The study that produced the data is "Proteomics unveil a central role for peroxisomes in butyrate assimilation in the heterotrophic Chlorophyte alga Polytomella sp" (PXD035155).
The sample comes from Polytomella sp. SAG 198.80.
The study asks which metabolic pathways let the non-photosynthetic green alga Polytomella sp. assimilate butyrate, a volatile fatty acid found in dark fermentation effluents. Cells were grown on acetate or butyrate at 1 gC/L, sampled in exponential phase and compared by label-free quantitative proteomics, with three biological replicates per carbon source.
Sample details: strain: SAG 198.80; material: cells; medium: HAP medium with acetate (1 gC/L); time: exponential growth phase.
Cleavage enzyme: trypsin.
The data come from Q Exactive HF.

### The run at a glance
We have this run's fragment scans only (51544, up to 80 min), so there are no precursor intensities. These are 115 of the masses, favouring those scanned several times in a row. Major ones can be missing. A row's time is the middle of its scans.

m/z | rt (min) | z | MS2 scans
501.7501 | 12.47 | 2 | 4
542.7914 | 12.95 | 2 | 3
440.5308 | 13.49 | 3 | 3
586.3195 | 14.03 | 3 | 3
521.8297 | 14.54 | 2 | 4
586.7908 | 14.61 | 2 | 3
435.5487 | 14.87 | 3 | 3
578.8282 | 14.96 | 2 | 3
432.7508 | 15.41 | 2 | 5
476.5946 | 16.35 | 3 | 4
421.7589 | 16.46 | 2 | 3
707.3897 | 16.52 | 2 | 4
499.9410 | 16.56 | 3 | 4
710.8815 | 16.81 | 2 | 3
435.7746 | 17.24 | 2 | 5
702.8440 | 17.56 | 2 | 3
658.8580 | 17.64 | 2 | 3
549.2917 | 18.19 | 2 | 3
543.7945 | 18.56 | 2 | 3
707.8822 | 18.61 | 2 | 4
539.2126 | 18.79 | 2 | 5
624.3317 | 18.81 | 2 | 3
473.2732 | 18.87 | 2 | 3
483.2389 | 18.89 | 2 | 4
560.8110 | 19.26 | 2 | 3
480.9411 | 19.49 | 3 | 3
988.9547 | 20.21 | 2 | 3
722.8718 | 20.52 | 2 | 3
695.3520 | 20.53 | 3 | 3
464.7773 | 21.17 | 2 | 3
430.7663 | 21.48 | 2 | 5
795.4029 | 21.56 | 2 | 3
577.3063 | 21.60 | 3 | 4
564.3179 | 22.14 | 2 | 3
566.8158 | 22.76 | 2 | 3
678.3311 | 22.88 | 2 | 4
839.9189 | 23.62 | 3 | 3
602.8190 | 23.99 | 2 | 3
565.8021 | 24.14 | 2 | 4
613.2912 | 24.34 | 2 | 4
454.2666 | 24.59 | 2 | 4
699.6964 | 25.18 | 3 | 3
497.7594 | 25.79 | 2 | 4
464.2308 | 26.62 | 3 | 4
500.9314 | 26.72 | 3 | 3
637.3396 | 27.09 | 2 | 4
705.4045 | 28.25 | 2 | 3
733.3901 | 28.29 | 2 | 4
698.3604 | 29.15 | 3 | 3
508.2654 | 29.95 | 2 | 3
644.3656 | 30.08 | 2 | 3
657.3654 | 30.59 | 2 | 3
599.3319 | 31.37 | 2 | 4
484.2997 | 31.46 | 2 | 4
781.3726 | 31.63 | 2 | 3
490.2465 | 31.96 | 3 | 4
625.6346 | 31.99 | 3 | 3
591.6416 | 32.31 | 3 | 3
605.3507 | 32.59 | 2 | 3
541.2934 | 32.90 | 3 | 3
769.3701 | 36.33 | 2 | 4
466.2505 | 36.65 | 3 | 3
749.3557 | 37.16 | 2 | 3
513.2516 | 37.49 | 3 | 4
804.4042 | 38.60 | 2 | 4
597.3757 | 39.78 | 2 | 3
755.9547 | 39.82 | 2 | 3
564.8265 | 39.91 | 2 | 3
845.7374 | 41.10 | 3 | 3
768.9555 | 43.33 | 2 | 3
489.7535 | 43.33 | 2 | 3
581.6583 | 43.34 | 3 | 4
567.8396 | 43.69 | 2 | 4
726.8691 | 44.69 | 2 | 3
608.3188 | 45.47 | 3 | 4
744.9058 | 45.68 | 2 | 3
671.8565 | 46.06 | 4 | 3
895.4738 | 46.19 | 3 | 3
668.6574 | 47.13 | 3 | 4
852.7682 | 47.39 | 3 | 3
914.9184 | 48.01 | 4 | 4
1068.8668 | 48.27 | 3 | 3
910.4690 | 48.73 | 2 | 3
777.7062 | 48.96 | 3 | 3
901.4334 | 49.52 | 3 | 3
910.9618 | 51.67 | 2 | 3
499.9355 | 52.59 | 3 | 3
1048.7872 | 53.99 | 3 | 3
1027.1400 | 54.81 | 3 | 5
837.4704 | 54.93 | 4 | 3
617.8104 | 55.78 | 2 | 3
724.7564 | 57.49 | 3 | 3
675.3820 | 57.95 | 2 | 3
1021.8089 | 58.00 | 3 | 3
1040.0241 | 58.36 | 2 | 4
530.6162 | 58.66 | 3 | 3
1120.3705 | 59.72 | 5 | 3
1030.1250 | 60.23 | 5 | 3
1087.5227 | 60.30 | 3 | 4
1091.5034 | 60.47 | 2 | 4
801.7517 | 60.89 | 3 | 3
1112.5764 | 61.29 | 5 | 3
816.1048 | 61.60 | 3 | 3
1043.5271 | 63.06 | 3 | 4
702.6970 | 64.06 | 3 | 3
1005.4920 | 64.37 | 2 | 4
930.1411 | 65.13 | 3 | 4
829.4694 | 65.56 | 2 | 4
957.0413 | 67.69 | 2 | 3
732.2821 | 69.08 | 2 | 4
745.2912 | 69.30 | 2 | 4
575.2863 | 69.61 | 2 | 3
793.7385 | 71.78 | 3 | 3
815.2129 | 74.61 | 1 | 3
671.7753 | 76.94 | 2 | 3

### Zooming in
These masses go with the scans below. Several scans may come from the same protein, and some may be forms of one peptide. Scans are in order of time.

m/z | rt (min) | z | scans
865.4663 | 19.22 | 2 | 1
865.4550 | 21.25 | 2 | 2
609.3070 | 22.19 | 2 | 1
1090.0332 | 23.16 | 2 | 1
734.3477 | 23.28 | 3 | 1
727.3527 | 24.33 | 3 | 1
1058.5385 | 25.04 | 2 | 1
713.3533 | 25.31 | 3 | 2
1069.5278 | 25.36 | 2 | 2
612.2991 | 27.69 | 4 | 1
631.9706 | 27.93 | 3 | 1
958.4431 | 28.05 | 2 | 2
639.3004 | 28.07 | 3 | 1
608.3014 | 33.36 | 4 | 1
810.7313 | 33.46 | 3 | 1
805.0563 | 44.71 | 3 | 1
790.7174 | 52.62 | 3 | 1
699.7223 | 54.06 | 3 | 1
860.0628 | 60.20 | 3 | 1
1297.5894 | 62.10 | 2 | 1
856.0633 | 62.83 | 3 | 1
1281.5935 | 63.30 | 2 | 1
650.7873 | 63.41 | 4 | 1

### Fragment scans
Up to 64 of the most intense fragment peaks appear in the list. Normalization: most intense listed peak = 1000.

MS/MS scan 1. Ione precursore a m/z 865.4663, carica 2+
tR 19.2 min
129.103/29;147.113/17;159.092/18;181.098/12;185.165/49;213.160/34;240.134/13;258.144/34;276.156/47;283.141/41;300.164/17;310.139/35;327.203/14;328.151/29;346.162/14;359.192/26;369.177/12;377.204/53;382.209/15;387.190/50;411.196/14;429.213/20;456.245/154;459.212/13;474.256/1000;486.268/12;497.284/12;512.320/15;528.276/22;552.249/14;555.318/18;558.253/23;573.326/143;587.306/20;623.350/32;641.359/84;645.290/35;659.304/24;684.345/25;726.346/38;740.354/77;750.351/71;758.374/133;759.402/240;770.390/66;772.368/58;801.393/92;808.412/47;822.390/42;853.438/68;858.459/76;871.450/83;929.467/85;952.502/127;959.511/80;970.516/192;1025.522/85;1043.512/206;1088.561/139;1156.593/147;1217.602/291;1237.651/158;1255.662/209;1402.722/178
Best hit: IVNGKEETVWVPTEK as its M+1 isotope
Confidence: 99%
Fragment ions: 129.10 [y1-H2O], 147.11 [y1], 159.09 [Imm-W], 185.17 [a2], 213.16 [b2], 258.14 [y2-H2O], 276.16 [y2], 300.16 [NGK internal], 310.14 [PTE-H2O internal], 327.20 [b3], 328.15 [PTE internal], 359.19 [y3-H2O], 369.18 [KEE-H2O internal], 377.20 [y3], 387.19 [KEE internal], 456.25 [y4-H2O], 474.26 [y4], 486.27 [TVWV internal], 512.32 [b5], 555.32 [y5-H2O], 573.33 [y5], 623.35 [b6-H2O], 641.36 [b6], 759.40 [y6], 770.39 [b7], 808.41 [y14++], 853.44 [b8-H2O], 858.46 [y7], 871.45 [b8], 952.50 [b9-H2O], 959.51 [y8], 970.52 [b9], 1088.56 [y9], 1156.59 [b10], 1217.60 [y10], 1237.65 [b11-H2O], 1255.66 [b11], 1402.72 [y12]

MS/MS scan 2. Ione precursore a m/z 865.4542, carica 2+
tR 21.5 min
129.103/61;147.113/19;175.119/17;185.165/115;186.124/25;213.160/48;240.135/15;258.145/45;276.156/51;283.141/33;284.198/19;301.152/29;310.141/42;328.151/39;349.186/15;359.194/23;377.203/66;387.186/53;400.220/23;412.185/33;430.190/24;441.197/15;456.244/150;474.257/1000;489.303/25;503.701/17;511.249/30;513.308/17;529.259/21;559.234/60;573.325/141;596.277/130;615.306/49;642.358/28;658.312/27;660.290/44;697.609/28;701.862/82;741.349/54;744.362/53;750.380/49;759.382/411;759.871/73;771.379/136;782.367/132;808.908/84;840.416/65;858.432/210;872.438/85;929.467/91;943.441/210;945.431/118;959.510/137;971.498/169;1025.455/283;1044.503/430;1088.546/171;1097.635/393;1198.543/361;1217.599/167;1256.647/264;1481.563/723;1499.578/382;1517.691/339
Best hit: IVN(deam)GKEETVWVPTEK
Confidence: 99%
Fragment ions: 129.10 [y1-H2O], 147.11 [y1], 185.17 [a2], 186.12 [GK internal], 213.16 [b2], 258.15 [y2-H2O], 276.16 [y2], 301.15 [N(deam)GK internal], 310.14 [PTE-H2O internal], 328.15 [PTE internal], 359.19 [y3-H2O], 377.20 [y3], 387.19 [KEE internal], 400.22 [VN(deam)GK internal], 430.19 [N(deam)GKE internal], 456.24 [y4-H2O], 474.26 [y4], 513.31 [b5], 573.33 [y5], 642.36 [b6], 701.86 [y12++], 750.38 [y13-H2O++], 759.38 [y13++], 771.38 [b7], 808.91 [y14++], 872.44 [b8], 959.51 [y8], 971.50 [b9], 1088.55 [y9], 1217.60 [y10], 1256.65 [b11]

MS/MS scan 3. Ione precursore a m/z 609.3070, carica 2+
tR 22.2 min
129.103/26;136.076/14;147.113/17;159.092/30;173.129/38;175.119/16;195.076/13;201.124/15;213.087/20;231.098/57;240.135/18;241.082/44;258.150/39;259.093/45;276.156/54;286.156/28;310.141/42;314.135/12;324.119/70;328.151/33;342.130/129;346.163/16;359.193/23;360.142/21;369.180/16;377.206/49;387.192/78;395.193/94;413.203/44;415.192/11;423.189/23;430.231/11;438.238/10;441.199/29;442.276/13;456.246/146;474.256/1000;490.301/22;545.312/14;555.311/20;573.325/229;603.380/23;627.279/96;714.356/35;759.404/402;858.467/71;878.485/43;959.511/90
Against scan 2, the neutral mass is about 512.29 Da lighter. Recurring here: scan 2's y1, y2, y3, y4, y5 and y8. Moved by the same mass: scan 2's b8 to 360.14 (b3 here).
Best hit: EETVWVPTEK
Confidence: 99%
Fragment ions: 129.10 [y1-H2O], 147.11 [y1], 159.09 [Imm-W], 173.13 [TV-CO internal], 201.12 [TV internal], 231.10 [a2], 241.08 [b2-H2O], 259.09 [b2], 276.16 [y2], 286.16 [VW internal], 310.14 [PTE-H2O internal], 328.15 [PTE internal], 342.13 [b3-H2O], 359.19 [y3-H2O], 360.14 [b3], 377.21 [y3], 441.20 [b4-H2O], 456.25 [y4-H2O], 474.26 [y4], 555.31 [y5-H2O], 573.33 [y5], 627.28 [b5-H2O], 759.40 [y6], 858.47 [y7], 959.51 [y8]

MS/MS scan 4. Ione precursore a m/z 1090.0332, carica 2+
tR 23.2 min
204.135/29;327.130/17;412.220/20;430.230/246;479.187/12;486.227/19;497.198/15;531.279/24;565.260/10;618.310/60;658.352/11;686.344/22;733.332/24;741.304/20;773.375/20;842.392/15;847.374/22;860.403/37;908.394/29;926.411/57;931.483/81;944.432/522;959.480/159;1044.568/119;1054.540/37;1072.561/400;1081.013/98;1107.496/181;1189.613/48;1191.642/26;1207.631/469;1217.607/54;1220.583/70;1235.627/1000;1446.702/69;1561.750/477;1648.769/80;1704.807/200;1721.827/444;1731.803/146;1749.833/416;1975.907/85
Best hit: ERAESISSVLYPNDSTPEGK
Confidence: 99%
Fragment ions: 204.14 [y2], 327.13 [PND internal], 412.22 [y4-H2O], 430.23 [y4], 486.23 [b4], 531.28 [y5], 618.31 [y6], 658.35 [a6], 686.34 [b6], 733.33 [y7], 773.38 [b7], 842.39 [b8-H2O], 847.37 [y8], 860.40 [b8], 926.41 [y9-H2O], 931.48 [a9], 944.43 [y9], 959.48 [b9], 1044.57 [a10], 1054.54 [b10-H2O], 1072.56 [b10], 1081.01 [precursor-H2O++], 1107.50 [y10], 1207.63 [a11], 1217.61 [b11-H2O], 1220.58 [y11], 1235.63 [b11], 1446.70 [b13], 1561.75 [b14], 1648.77 [b15], 1721.83 [a16], 1731.80 [b16-H2O], 1749.83 [b16], 1975.91 [b18]

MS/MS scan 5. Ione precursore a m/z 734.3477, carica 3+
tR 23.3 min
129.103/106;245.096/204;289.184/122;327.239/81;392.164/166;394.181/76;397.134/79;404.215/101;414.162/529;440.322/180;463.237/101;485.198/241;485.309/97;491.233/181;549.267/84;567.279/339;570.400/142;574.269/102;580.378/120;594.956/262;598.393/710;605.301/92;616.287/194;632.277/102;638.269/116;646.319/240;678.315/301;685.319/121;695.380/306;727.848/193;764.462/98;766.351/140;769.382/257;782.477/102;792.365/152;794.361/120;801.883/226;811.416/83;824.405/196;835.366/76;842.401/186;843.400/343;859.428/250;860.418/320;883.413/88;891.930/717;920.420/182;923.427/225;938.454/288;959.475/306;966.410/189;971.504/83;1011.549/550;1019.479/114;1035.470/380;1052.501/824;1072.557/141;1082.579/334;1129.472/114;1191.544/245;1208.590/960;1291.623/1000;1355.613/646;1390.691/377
Best hit: ERAESISSVLYPNDSTPEGK with a sodium ion in place of a proton (+21.982 Da); the site is not settled
Confidence: 40%
Fragment ions: 129.10 [y1-H2O], 792.37 [b14++], 842.40 [b8-H2O], 959.48 [b9], 966.41 [y9], 1072.56 [b10], 1129.47 [y10]

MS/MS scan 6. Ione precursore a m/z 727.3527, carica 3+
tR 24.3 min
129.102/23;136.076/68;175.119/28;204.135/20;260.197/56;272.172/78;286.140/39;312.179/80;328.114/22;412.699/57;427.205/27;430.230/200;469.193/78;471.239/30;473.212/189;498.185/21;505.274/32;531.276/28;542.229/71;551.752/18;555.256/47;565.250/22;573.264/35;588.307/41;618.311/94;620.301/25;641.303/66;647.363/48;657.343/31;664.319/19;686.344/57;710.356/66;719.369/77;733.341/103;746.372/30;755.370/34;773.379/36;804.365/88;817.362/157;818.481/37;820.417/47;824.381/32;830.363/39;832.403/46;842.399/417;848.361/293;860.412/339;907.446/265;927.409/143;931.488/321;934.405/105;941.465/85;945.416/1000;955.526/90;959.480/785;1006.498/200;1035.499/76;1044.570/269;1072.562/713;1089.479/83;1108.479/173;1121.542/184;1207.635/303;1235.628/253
Against scan 4, the neutral mass is about 0.98 Da heavier. Recurring here: that scan's b9, b10, b11, y2, y4, y5, y6 and y7. Shifted by that mass: that scan's y8 to 848.36, y9 to 945.42, y10 to 1108.48.
Best hit: ERAESISSVLYPN(deam)DSTPEGK
Confidence: 99%
Fragment ions: 129.10 [y1-H2O], 136.08 [Imm-Y], 204.14 [y2], 286.14 [STP internal], 328.11 [PN(deam)D internal], 430.23 [y4], 471.24 [b9-H2O++], 473.21 [y9++], 531.28 [y5], 555.26 [b5-H2O], 573.26 [b5], 618.31 [y6], 686.34 [b6], 733.34 [y7], 755.37 [b7-H2O], 773.38 [b7], 842.40 [b8-H2O], 848.36 [y8], 860.41 [b8], 927.41 [y9-H2O], 931.49 [a9], 941.47 [b9-H2O], 945.42 [y9], 959.48 [b9], 1044.57 [a10], 1072.56 [b10], 1108.48 [y10], 1207.64 [a11], 1235.63 [b11]

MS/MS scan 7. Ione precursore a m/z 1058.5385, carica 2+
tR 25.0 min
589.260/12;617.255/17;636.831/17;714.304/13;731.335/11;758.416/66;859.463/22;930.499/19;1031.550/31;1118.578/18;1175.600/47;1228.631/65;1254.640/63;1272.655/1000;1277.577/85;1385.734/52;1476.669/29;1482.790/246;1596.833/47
Best hit: AVAYDNPIPGSTATPTTGNLR
Confidence: 99%
Fragment ions: 617.26 [b6-NH3], 636.83 [y13++], 714.30 [b7-NH3], 731.34 [b7], 758.42 [y7], 859.46 [y8], 930.50 [y9], 1031.55 [y10], 1118.58 [y11], 1175.60 [y12], 1254.64 [y13-H2O], 1272.66 [y13], 1385.73 [y14], 1482.79 [y15], 1596.83 [y16]

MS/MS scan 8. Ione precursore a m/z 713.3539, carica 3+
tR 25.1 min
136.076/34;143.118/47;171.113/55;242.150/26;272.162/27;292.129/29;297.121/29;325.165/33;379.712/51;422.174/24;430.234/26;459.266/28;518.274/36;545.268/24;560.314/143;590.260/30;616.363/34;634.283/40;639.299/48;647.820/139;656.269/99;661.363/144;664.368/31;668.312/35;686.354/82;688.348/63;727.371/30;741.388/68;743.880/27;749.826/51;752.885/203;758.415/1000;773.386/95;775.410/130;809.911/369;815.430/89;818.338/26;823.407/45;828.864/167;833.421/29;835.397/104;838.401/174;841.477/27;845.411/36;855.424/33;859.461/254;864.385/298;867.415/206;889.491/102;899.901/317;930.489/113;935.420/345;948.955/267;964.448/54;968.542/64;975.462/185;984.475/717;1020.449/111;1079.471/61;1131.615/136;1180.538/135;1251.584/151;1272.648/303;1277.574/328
Best hit: none found

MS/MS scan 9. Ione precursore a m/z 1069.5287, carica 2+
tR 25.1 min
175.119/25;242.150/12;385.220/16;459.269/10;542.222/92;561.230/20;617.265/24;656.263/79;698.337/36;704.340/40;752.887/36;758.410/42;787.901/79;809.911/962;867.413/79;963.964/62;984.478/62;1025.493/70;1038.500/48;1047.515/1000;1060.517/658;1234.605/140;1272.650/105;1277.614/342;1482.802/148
Best hit: AVAYDNPIPGSTATPTTGNLR with a sodium ion in place of a proton (+21.982 Da); the site is not settled
Confidence: 40%
Fragment ions: 175.12 [y1], 242.15 [b3], 385.22 [y3-NH3], 459.27 [y4], 542.22 [b5], 656.26 [b6], 758.41 [y7], 867.41 [y17++], 984.48 [y19++], 1025.49 [y20-NH3++], 1060.52 [precursor-H2O++], 1272.65 [y13], 1482.80 [y15]

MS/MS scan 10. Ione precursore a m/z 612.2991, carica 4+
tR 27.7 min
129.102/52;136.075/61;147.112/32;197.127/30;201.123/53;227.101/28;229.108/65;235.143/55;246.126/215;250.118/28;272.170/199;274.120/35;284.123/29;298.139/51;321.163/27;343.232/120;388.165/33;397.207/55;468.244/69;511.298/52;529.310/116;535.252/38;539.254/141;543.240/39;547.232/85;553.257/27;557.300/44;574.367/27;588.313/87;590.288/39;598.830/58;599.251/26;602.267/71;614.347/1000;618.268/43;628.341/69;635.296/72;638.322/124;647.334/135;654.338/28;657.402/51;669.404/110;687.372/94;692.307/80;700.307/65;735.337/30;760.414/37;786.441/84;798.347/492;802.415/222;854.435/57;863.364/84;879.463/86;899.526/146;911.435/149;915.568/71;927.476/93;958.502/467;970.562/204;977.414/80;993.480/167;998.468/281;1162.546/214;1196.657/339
Best hit: C(cam)LNYTNHTVM(ox)PEALEKWPVK
Confidence: 99%
Fragment ions: 129.10 [y1-H2O], 136.08 [Imm-Y], 147.11 [y1], 246.13 [a2], 274.12 [b2], 298.14 [PEA internal], 343.23 [y3], 388.17 [b3], 511.30 [y4-H2O], 529.31 [y4], 543.24 [b9-H2O++], 557.30 [LEKW internal], 598.83 [y10++], 657.40 [y5], 786.44 [y6], 899.53 [y7], 970.56 [y8], 1196.66 [y10]

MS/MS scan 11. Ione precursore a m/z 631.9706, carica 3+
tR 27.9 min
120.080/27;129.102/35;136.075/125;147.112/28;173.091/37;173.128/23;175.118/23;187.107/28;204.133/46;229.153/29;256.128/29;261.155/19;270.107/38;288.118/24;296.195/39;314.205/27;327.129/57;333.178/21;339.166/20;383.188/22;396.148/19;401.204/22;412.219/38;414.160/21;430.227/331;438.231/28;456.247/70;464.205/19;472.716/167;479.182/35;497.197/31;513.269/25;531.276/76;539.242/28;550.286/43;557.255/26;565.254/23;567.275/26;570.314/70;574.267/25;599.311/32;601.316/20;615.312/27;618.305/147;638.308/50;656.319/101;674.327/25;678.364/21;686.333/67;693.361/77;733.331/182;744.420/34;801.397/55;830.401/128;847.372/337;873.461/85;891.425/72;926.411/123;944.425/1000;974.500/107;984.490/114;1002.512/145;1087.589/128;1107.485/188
Against scan 4, this peptide measures about 285.16 Da lighter. The peaks in common include that scan's y2, y4, y5, y6, y7, y8, y9 and y10. Moved by the same mass: that scan's b9 to 674.33 (b7 here).
Best hit: AESISSVLYPNDSTPEGK
Confidence: 99%
Fragment ions: 129.10 [y1-H2O], 136.08 [Imm-Y], 147.11 [y1], 173.09 [a2], 187.11 [y2-NH3], 204.13 [y2], 270.11 [b3-H2O], 288.12 [b3], 327.13 [PND internal], 333.18 [y3], 383.19 [b4-H2O], 401.20 [b4], 412.22 [y4-H2O], 414.16 [PNDS internal], 430.23 [y4], 464.21 [y9-NH3++], 472.72 [y9++], 513.27 [y5-H2O], 531.28 [y5], 557.26 [b6-H2O], 618.31 [y6], 656.32 [b7-H2O], 674.33 [b7], 733.33 [y7], 847.37 [y8], 926.41 [y9-H2O], 944.43 [y9], 1107.49 [y10]

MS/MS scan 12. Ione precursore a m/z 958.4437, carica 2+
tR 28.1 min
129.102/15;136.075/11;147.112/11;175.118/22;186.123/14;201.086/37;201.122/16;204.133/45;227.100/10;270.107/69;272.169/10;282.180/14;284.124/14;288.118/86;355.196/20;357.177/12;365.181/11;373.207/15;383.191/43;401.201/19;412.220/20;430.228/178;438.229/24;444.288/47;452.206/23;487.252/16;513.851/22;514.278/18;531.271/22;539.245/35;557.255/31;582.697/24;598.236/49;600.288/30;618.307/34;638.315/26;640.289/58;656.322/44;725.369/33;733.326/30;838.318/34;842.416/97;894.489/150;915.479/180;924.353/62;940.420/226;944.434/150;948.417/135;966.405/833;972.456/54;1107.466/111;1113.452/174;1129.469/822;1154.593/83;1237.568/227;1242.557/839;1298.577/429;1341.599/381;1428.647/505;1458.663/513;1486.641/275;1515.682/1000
Best hit: not identified

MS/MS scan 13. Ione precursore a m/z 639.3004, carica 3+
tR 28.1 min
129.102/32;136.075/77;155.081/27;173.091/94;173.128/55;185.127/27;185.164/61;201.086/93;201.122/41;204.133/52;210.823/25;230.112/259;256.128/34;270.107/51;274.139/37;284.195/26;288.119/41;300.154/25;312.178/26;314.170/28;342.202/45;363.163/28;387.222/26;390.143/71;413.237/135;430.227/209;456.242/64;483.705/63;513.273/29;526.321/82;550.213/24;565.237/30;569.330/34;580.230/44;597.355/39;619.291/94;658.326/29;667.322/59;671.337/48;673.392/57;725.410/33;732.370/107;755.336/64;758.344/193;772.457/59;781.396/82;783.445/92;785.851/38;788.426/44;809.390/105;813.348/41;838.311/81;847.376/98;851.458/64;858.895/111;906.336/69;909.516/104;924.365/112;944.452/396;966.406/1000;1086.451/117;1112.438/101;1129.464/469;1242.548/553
Best hit: AESISSVLYPNDSTPEGK and a sodium ion in place of a proton (+21.982 Da), position not fixed by the fragments
Confidence: 40%
Fragment ions: 129.10 [y1-H2O], 136.08 [Imm-Y], 173.09 [a2], 173.13 [SI-CO internal], 201.09 [b2], 201.12 [SI internal], 204.13 [y2], 256.13 [SSV-H2O internal], 270.11 [b3-H2O], 274.14 [SSV internal], 288.12 [b3], 387.22 [ISSV internal], 430.23 [y4], 483.71 [y9++], 565.24 [y10++], 758.34 [y14++], 966.41 [y9], 1112.44 [y10-NH3], 1129.46 [y10], 1242.55 [y11]

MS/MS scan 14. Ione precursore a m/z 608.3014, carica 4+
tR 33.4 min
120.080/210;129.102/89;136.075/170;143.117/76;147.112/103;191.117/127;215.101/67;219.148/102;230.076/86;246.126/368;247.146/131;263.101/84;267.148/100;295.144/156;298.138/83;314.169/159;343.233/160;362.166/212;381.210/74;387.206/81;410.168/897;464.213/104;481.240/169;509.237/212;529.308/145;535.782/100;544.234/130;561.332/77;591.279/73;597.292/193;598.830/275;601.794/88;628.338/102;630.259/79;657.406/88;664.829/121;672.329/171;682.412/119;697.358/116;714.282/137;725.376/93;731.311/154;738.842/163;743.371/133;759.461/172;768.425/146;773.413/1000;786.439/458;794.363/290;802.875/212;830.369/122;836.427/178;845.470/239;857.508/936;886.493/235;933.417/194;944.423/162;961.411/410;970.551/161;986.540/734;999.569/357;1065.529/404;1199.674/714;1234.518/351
Against scan 10, the neutral mass is about 15.99 Da lighter. Recurring here: scan 10's y1, y3, y4, y5, y6, y8 and y10++.
Best hit: C(cam)LNYTNHTVMPEALEKWPVK
Confidence: 90%
Fragment ions: 129.10 [y1-H2O], 136.08 [Imm-Y], 147.11 [y1], 246.13 [a2], 343.23 [y3], 529.31 [y4], 598.83 [y10++], 657.41 [y5], 768.43 [y6-H2O], 786.44 [y6], 970.55 [y8], 1234.52 [b10]

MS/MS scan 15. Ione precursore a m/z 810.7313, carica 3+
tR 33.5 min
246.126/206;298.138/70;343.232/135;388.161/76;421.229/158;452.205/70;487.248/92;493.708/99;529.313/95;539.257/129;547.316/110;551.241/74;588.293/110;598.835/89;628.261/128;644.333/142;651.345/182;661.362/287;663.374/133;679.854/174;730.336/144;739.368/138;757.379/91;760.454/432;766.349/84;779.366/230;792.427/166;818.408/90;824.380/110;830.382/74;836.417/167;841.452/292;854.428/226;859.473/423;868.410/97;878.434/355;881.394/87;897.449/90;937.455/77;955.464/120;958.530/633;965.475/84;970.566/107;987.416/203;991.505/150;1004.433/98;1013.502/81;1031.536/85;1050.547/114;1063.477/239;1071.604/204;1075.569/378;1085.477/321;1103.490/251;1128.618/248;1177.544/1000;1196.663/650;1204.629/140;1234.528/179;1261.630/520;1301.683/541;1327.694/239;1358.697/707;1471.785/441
Same neutral mass as scan 14, in a different charge state and at about the same time. Recurring here: that scan's b10, y3, y4, y8 and y10++.
Best hit: C(cam)LNYTNHTVMPEALEKWPVK
Confidence: 90%
Fragment ions: 246.13 [a2], 298.14 [PEA internal], 343.23 [y3], 388.16 [b3], 493.71 [b8-H2O++], 529.31 [y4], 598.84 [y10++], 970.57 [y8], 1004.43 [b8], 1013.50 [y17-NH3++], 1085.48 [b9-H2O], 1103.49 [b9], 1196.66 [y10], 1234.53 [b10], 1327.69 [y11]

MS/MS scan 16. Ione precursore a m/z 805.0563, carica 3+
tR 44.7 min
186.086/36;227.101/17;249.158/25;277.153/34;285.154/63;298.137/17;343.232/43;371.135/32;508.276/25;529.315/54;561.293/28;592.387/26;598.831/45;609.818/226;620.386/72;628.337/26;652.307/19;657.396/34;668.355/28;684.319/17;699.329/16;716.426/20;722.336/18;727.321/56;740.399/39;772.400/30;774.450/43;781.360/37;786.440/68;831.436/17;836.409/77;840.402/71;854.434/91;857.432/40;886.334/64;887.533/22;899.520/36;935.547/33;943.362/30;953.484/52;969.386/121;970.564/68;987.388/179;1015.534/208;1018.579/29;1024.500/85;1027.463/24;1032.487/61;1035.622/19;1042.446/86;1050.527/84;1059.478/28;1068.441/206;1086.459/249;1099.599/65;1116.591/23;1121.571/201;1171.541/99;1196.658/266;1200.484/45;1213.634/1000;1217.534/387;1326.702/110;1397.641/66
Relative to scan 15, the neutral mass is about 17.03 Da lighter. Shared peaks include scan 15's y3, y4, y8, y10 and y10++. Moved by the same mass: that scan's b3 to 371.14, b8 to 987.39, b9 to 1086.46.
Best hit: C(pyrocam)LNYTNHTVMPEALEKWPVK
Confidence: 70%
Fragment ions: 298.14 [PEA internal], 343.23 [y3], 371.14 [b3], 529.32 [y4], 598.83 [y10++], 657.40 [y5], 668.36 [PEALEK internal], 786.44 [y6], 886.33 [b7], 899.52 [y7], 969.39 [b8-H2O], 970.56 [y8], 987.39 [b8], 1027.46 [b17-NH3++], 1068.44 [b9-H2O], 1086.46 [b9], 1099.60 [y9], 1196.66 [y10], 1200.48 [b10-NH3]

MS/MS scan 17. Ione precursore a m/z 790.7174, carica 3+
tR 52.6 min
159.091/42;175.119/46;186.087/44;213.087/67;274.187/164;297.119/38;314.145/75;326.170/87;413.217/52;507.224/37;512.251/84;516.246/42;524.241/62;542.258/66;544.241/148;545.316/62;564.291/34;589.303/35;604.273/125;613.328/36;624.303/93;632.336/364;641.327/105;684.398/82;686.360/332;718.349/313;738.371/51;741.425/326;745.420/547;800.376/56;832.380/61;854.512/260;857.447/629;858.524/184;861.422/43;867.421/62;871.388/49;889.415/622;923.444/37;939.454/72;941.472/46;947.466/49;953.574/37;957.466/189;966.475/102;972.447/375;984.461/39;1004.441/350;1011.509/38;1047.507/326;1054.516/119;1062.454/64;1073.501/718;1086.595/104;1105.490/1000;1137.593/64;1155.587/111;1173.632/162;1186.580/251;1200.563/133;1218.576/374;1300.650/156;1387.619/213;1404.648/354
Best hit: GQQVEVPDIWLTDGNPW(diox)EVR
Confidence: 80%
Fragment ions: 159.09 [Imm-W], 175.12 [y1], 186.09 [b2], 213.09 [PD internal], 274.19 [y2], 297.12 [b3-NH3], 314.15 [b3], 326.17 [EVP internal], 413.22 [b4], 512.25 [PDIW internal], 516.25 [WLTD internal], 524.24 [b5-H2O], 542.26 [b5], 544.24 [y9-H2O++], 604.27 [y4-NH3], 613.33 [a6], 624.30 [b6-NH3], 641.33 [b6], 718.35 [y5], 738.37 [b7], 832.38 [y6], 889.42 [y7], 966.48 [b9], 1004.44 [y8], 1105.49 [y9], 1200.56 [y10-H2O], 1218.58 [y10], 1387.62 [y11-NH3], 1404.65 [y11]

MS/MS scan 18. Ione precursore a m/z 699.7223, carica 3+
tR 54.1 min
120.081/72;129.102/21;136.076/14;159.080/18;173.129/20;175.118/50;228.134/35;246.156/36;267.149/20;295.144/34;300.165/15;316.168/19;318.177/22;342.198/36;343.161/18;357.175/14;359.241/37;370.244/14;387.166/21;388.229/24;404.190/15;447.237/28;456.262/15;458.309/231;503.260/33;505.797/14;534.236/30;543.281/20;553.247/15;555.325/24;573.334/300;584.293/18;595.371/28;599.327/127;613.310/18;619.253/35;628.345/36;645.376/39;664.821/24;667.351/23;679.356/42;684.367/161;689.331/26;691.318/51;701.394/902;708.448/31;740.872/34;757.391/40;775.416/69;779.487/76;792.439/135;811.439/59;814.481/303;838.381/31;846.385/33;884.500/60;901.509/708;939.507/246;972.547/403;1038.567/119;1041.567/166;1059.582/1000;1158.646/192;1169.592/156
Best hit: LKQQFFFVSASIQDVLAR
Confidence: 99%
Fragment ions: 120.08 [Imm-F], 175.12 [y1], 246.16 [y2], 267.15 [FF-CO internal], 295.14 [FF internal], 342.20 [y6-H2O++], 343.16 [QDV internal], 357.18 [IQD internal], 359.24 [y3], 370.24 [b3], 404.19 [QQF internal], 458.31 [y4], 555.33 [y5-H2O], 573.33 [y5], 628.35 [b5-NH3], 645.38 [b5], 684.37 [y6-NH3], 701.39 [y6], 775.42 [b6-NH3], 792.44 [b6], 814.48 [y7], 901.51 [y8], 939.51 [b7], 972.55 [y9], 1038.57 [b8], 1041.57 [y10-H2O], 1059.58 [y10], 1158.65 [y11]

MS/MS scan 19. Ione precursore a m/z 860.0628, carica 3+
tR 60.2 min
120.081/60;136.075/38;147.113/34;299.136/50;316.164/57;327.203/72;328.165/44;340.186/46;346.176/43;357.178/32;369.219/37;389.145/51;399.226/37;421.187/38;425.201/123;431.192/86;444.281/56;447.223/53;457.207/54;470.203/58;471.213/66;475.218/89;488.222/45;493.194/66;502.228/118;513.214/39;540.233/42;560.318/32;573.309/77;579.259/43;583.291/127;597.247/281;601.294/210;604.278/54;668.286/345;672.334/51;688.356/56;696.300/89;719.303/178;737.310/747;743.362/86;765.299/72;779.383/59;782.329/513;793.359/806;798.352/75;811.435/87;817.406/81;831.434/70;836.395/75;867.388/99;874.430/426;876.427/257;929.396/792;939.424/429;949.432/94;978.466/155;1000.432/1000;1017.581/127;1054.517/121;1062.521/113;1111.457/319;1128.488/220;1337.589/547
Best hit: LW(ox)DAVPFTEFDLQAFNAGDYDK
Confidence: 75%
Fragment ions: 120.08 [Imm-F], 136.08 [Imm-Y], 147.11 [y1], 316.16 [b2], 328.17 [PFT-H2O internal], 346.18 [PFT internal], 357.18 [DLQ internal], 389.15 [W(ox)DA internal], 425.20 [y3], 431.19 [b3], 475.22 [PFTE internal], 493.19 [TEFD internal], 502.23 [b4], 540.23 [y4], 583.29 [b5-H2O], 597.25 [y5], 601.29 [b5], 668.29 [y6], 737.31 [PFTEFD internal], 765.30 [y7-NH3], 782.33 [y7], 867.39 [y15++], 929.40 [y8], 1000.43 [y9], 1111.46 [y10-NH3], 1128.49 [y10], 1337.59 [b11]

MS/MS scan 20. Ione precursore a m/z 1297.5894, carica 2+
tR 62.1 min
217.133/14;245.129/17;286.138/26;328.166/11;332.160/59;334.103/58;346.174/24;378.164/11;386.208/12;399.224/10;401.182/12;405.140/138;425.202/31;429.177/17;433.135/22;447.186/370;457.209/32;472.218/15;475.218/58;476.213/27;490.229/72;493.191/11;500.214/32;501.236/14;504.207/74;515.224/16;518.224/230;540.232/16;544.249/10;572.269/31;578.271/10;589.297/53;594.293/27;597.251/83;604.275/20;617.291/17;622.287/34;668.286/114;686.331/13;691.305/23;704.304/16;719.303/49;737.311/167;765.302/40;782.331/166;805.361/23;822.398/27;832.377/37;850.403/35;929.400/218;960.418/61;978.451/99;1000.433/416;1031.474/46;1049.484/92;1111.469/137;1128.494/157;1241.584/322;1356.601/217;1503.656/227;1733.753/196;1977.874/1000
Best hit: LW(diox)DAVPFTEFDLQAFNAGDYDK
Confidence: 90%
Fragment ions: 217.13 [PF-CO internal], 245.13 [PF internal], 286.14 [DAV internal], 328.17 [PFT-H2O internal], 332.16 [b2], 334.10 [W(diox)D internal], 346.17 [PFT internal], 378.16 [FTE internal], 405.14 [W(diox)DA internal], 425.20 [y3], 429.18 [b3-H2O], 447.19 [b3], 475.22 [PFTE internal], 490.23 [a4], 493.19 [TEFD internal], 500.21 [b4-H2O], 504.21 [W(diox)DAV internal], 518.22 [b4], 540.23 [y4], 589.30 [a5], 597.25 [y5], 617.29 [b5], 622.29 [PFTEF internal], 668.29 [y6], 737.31 [PFTEFD internal], 765.30 [y7-NH3], 782.33 [y7], 929.40 [y8], 1000.43 [y9], 1111.47 [y10-NH3], 1128.49 [y10], 1241.58 [y11], 1356.60 [y12], 1733.75 [y15], 1977.87 [y17]

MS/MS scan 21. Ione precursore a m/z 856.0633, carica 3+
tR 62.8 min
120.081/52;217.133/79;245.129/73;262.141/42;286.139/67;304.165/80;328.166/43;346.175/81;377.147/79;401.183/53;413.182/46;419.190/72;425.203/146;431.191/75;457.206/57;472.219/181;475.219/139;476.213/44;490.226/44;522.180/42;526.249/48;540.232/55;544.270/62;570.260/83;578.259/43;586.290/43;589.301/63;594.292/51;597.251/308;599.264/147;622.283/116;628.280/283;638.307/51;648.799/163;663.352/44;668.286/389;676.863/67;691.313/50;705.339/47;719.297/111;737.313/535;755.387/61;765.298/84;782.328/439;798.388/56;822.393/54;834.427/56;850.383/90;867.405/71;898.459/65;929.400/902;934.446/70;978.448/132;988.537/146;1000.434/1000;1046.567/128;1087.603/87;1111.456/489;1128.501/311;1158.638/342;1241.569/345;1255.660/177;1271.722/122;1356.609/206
Relative to scan 20, the neutral mass is about 28.00 Da lighter. Recurring here: that scan's y5, y6, y7, y8, y9, y10, y11 and y12. Moved by the same mass: that scan's b2 to 304.17, b3 to 419.19, b4 to 490.23, b5 to 589.30.
Best hit: LW(kyn)DAVPFTEFDLQAFNAGDYDK
Confidence: 90%
Fragment ions: 120.08 [Imm-F], 217.13 [PF-CO internal], 245.13 [PF internal], 262.14 [y2], 286.14 [DAV internal], 304.17 [b2], 328.17 [PFT-H2O internal], 346.18 [PFT internal], 377.15 [W(kyn)DA internal], 401.18 [b3-H2O], 419.19 [b3], 425.20 [y3], 472.22 [b4-H2O], 475.22 [PFTE internal], 476.21 [W(kyn)DAV internal], 490.23 [b4], 540.23 [y4], 589.30 [b5], 597.25 [y5], 622.28 [PFTEF internal], 668.29 [y6], 737.31 [PFTEFD internal], 765.30 [y7-NH3], 782.33 [y7], 850.38 [precursor-NH3+++], 929.40 [y8], 1000.43 [y9], 1111.46 [y10-NH3], 1128.50 [y10], 1241.57 [y11], 1356.61 [y12]

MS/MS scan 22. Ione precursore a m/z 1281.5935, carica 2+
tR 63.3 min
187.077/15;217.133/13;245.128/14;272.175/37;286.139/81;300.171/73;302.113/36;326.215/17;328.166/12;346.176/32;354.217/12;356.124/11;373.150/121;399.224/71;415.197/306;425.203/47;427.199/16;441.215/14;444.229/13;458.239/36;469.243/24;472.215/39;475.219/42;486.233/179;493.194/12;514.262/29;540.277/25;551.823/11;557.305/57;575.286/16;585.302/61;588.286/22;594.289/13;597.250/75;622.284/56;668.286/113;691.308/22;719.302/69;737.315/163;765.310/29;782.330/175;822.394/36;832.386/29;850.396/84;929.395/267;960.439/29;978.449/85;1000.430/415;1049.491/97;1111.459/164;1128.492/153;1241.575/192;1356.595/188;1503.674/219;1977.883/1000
Compared with scan 21, this peptide measures about 4.00 Da lighter. Recurring here: scan 21's y5, y6, y7, y8, y9, y10, y11 and y12. Shifted by that mass: that scan's b2 to 300.17, b3 to 415.20, b4 to 486.23, b5 to 585.30.
Best hit: LWDAVPFTEFDLQAFNAGDYDK
Confidence: 99%
Fragment ions: 217.13 [PF-CO internal], 245.13 [PF internal], 272.18 [a2], 286.14 [DAV internal], 300.17 [b2], 302.11 [WD internal], 328.17 [PFT-H2O internal], 346.18 [PFT internal], 373.15 [WDA internal], 415.20 [b3], 425.20 [y3], 458.24 [a4], 472.22 [WDAV internal], 475.22 [PFTE internal], 486.23 [b4], 493.19 [TEFD internal], 557.31 [a5], 585.30 [b5], 597.25 [y5], 622.28 [PFTEF internal], 668.29 [y6], 737.32 [PFTEFD internal], 765.31 [y7-NH3], 782.33 [y7], 929.40 [y8], 1000.43 [y9], 1111.46 [y10-NH3], 1128.49 [y10], 1241.58 [y11], 1356.60 [y12], 1503.67 [y13], 1977.88 [y17]

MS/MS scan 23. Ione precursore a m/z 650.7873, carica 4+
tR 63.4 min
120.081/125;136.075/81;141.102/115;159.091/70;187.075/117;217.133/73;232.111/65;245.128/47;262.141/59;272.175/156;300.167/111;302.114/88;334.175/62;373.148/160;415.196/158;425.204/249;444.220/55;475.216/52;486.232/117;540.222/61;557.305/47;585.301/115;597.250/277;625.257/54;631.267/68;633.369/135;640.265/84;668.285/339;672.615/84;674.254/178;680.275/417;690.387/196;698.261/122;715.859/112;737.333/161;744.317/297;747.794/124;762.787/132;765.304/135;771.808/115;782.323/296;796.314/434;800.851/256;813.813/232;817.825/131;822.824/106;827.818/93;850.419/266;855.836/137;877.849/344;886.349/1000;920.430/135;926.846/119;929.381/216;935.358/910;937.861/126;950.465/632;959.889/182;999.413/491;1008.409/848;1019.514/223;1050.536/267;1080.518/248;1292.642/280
Relative to scan 22, the neutral mass is about 37.95 Da heavier. Shared peaks include scan 22's b3, b4, b5, y3, y5, y6, y7 and y8.
Best hit: LWDAVPFTEFDLQAFNAGDYDK and a potassium ion in place of a proton (+37.956 Da), position not fixed by the fragments
Confidence: 90%
Fragment ions: 120.08 [Imm-F], 136.08 [Imm-Y], 159.09 [Imm-W], 217.13 [PF-CO internal], 245.13 [PF internal], 262.14 [y2], 272.18 [a2], 300.17 [b2], 302.11 [WD internal], 373.15 [WDA internal], 415.20 [b3], 425.20 [y3], 486.23 [b4], 540.22 [y4], 557.31 [a5], 585.30 [b5], 597.25 [y5], 668.29 [y6], 765.30 [y7-NH3], 782.32 [y7], 877.85 [y15-NH3++], 886.35 [y15++], 929.38 [y8], 959.89 [y16++], 999.41 [y17-H2O++], 1008.41 [y17++]

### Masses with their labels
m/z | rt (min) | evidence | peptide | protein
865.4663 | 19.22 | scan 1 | IVNGKEETVWVPTEK as its M+1 isotope | Alpha-1,4 glucan phosphorylase (A0A7S0V133)
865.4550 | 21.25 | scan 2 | IVN(deam)GKEETVWVPTEK | Alpha-1,4 glucan phosphorylase (A0A7S0V133)
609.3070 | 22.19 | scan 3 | EETVWVPTEK | Alpha-1,4 glucan phosphorylase (A0A7S0V133)
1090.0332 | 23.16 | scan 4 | ERAESISSVLYPNDSTPEGK | Alpha-1,4 glucan phosphorylase (A0A7S0V133)
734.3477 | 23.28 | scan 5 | ERAESISSVLYPNDSTPEGK with a sodium ion in place of a proton (+21.982 Da) (unlocalised) (only a guess) | Alpha-1,4 glucan phosphorylase (A0A7S0V133), if the peptide is right
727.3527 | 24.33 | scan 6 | ERAESISSVLYPN(deam)DSTPEGK | Alpha-1,4 glucan phosphorylase (A0A7S0V133)
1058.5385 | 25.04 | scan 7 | AVAYDNPIPGSTATPTTGNLR | Alpha-1,4 glucan phosphorylase (A0A7S0V133)
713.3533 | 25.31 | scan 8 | unknown | -
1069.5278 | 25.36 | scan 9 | AVAYDNPIPGSTATPTTGNLR and a sodium ion in place of a proton (+21.982 Da), position not fixed by the fragments (only a guess) | Alpha-1,4 glucan phosphorylase (A0A7S0V133), if the peptide is right
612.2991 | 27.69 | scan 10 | C(cam)LNYTNHTVM(ox)PEALEKWPVK | Alpha-1,4 glucan phosphorylase (A0A7S0V133)
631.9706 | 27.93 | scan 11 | AESISSVLYPNDSTPEGK | Alpha-1,4 glucan phosphorylase (A0A7S0V133)
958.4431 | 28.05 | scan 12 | unknown | -
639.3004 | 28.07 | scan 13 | AESISSVLYPNDSTPEGK, carrying a sodium ion in place of a proton (+21.982 Da) at an undetermined site (only a guess) | Alpha-1,4 glucan phosphorylase (A0A7S0V133), if the peptide is right
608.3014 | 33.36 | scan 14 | C(cam)LNYTNHTVMPEALEKWPVK | Alpha-1,4 glucan phosphorylase (A0A7S0V133)
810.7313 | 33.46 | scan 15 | C(cam)LNYTNHTVMPEALEKWPVK | Alpha-1,4 glucan phosphorylase (A0A7S0V133)
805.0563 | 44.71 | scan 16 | C(pyrocam)LNYTNHTVMPEALEKWPVK (uncertain) | Alpha-1,4 glucan phosphorylase (A0A7S0V133), if the peptide is right
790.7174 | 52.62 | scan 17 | GQQVEVPDIWLTDGNPW(diox)EVR (uncertain) | Alpha-1,4 glucan phosphorylase (A0A7S0V133), if the peptide is right
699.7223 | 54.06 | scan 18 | LKQQFFFVSASIQDVLAR | Alpha-1,4 glucan phosphorylase (A0A7S0V133)
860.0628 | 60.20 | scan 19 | LW(ox)DAVPFTEFDLQAFNAGDYDK (uncertain) | Alpha-1,4 glucan phosphorylase (A0A7S0V133), if the peptide is right
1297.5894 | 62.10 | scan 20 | LW(diox)DAVPFTEFDLQAFNAGDYDK | Alpha-1,4 glucan phosphorylase (A0A7S0V133)
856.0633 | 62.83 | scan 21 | LW(kyn)DAVPFTEFDLQAFNAGDYDK | Alpha-1,4 glucan phosphorylase (A0A7S0V133)
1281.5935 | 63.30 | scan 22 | LWDAVPFTEFDLQAFNAGDYDK | Alpha-1,4 glucan phosphorylase (A0A7S0V133)
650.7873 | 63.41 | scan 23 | LWDAVPFTEFDLQAFNAGDYDK with a potassium ion in place of a proton (+37.956 Da) (unlocalised) | Alpha-1,4 glucan phosphorylase (A0A7S0V133)

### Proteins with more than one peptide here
- Scans 1, 2, 3, 4, 6, 7, 10, 11, 14, 15, 18, 20, 21, 22 and 23: 8 peptides of Alpha-1,4 glucan phosphorylase (PPAR00522_LOCUS10682, A0A7S0V133, Polytomella parva). These scans cover residues 245-259, 262-304, 310-329, 333-350 and 404-423 of its 879 residues. Scans 5, 9, 13, 16, 17 and 19 may belong here too.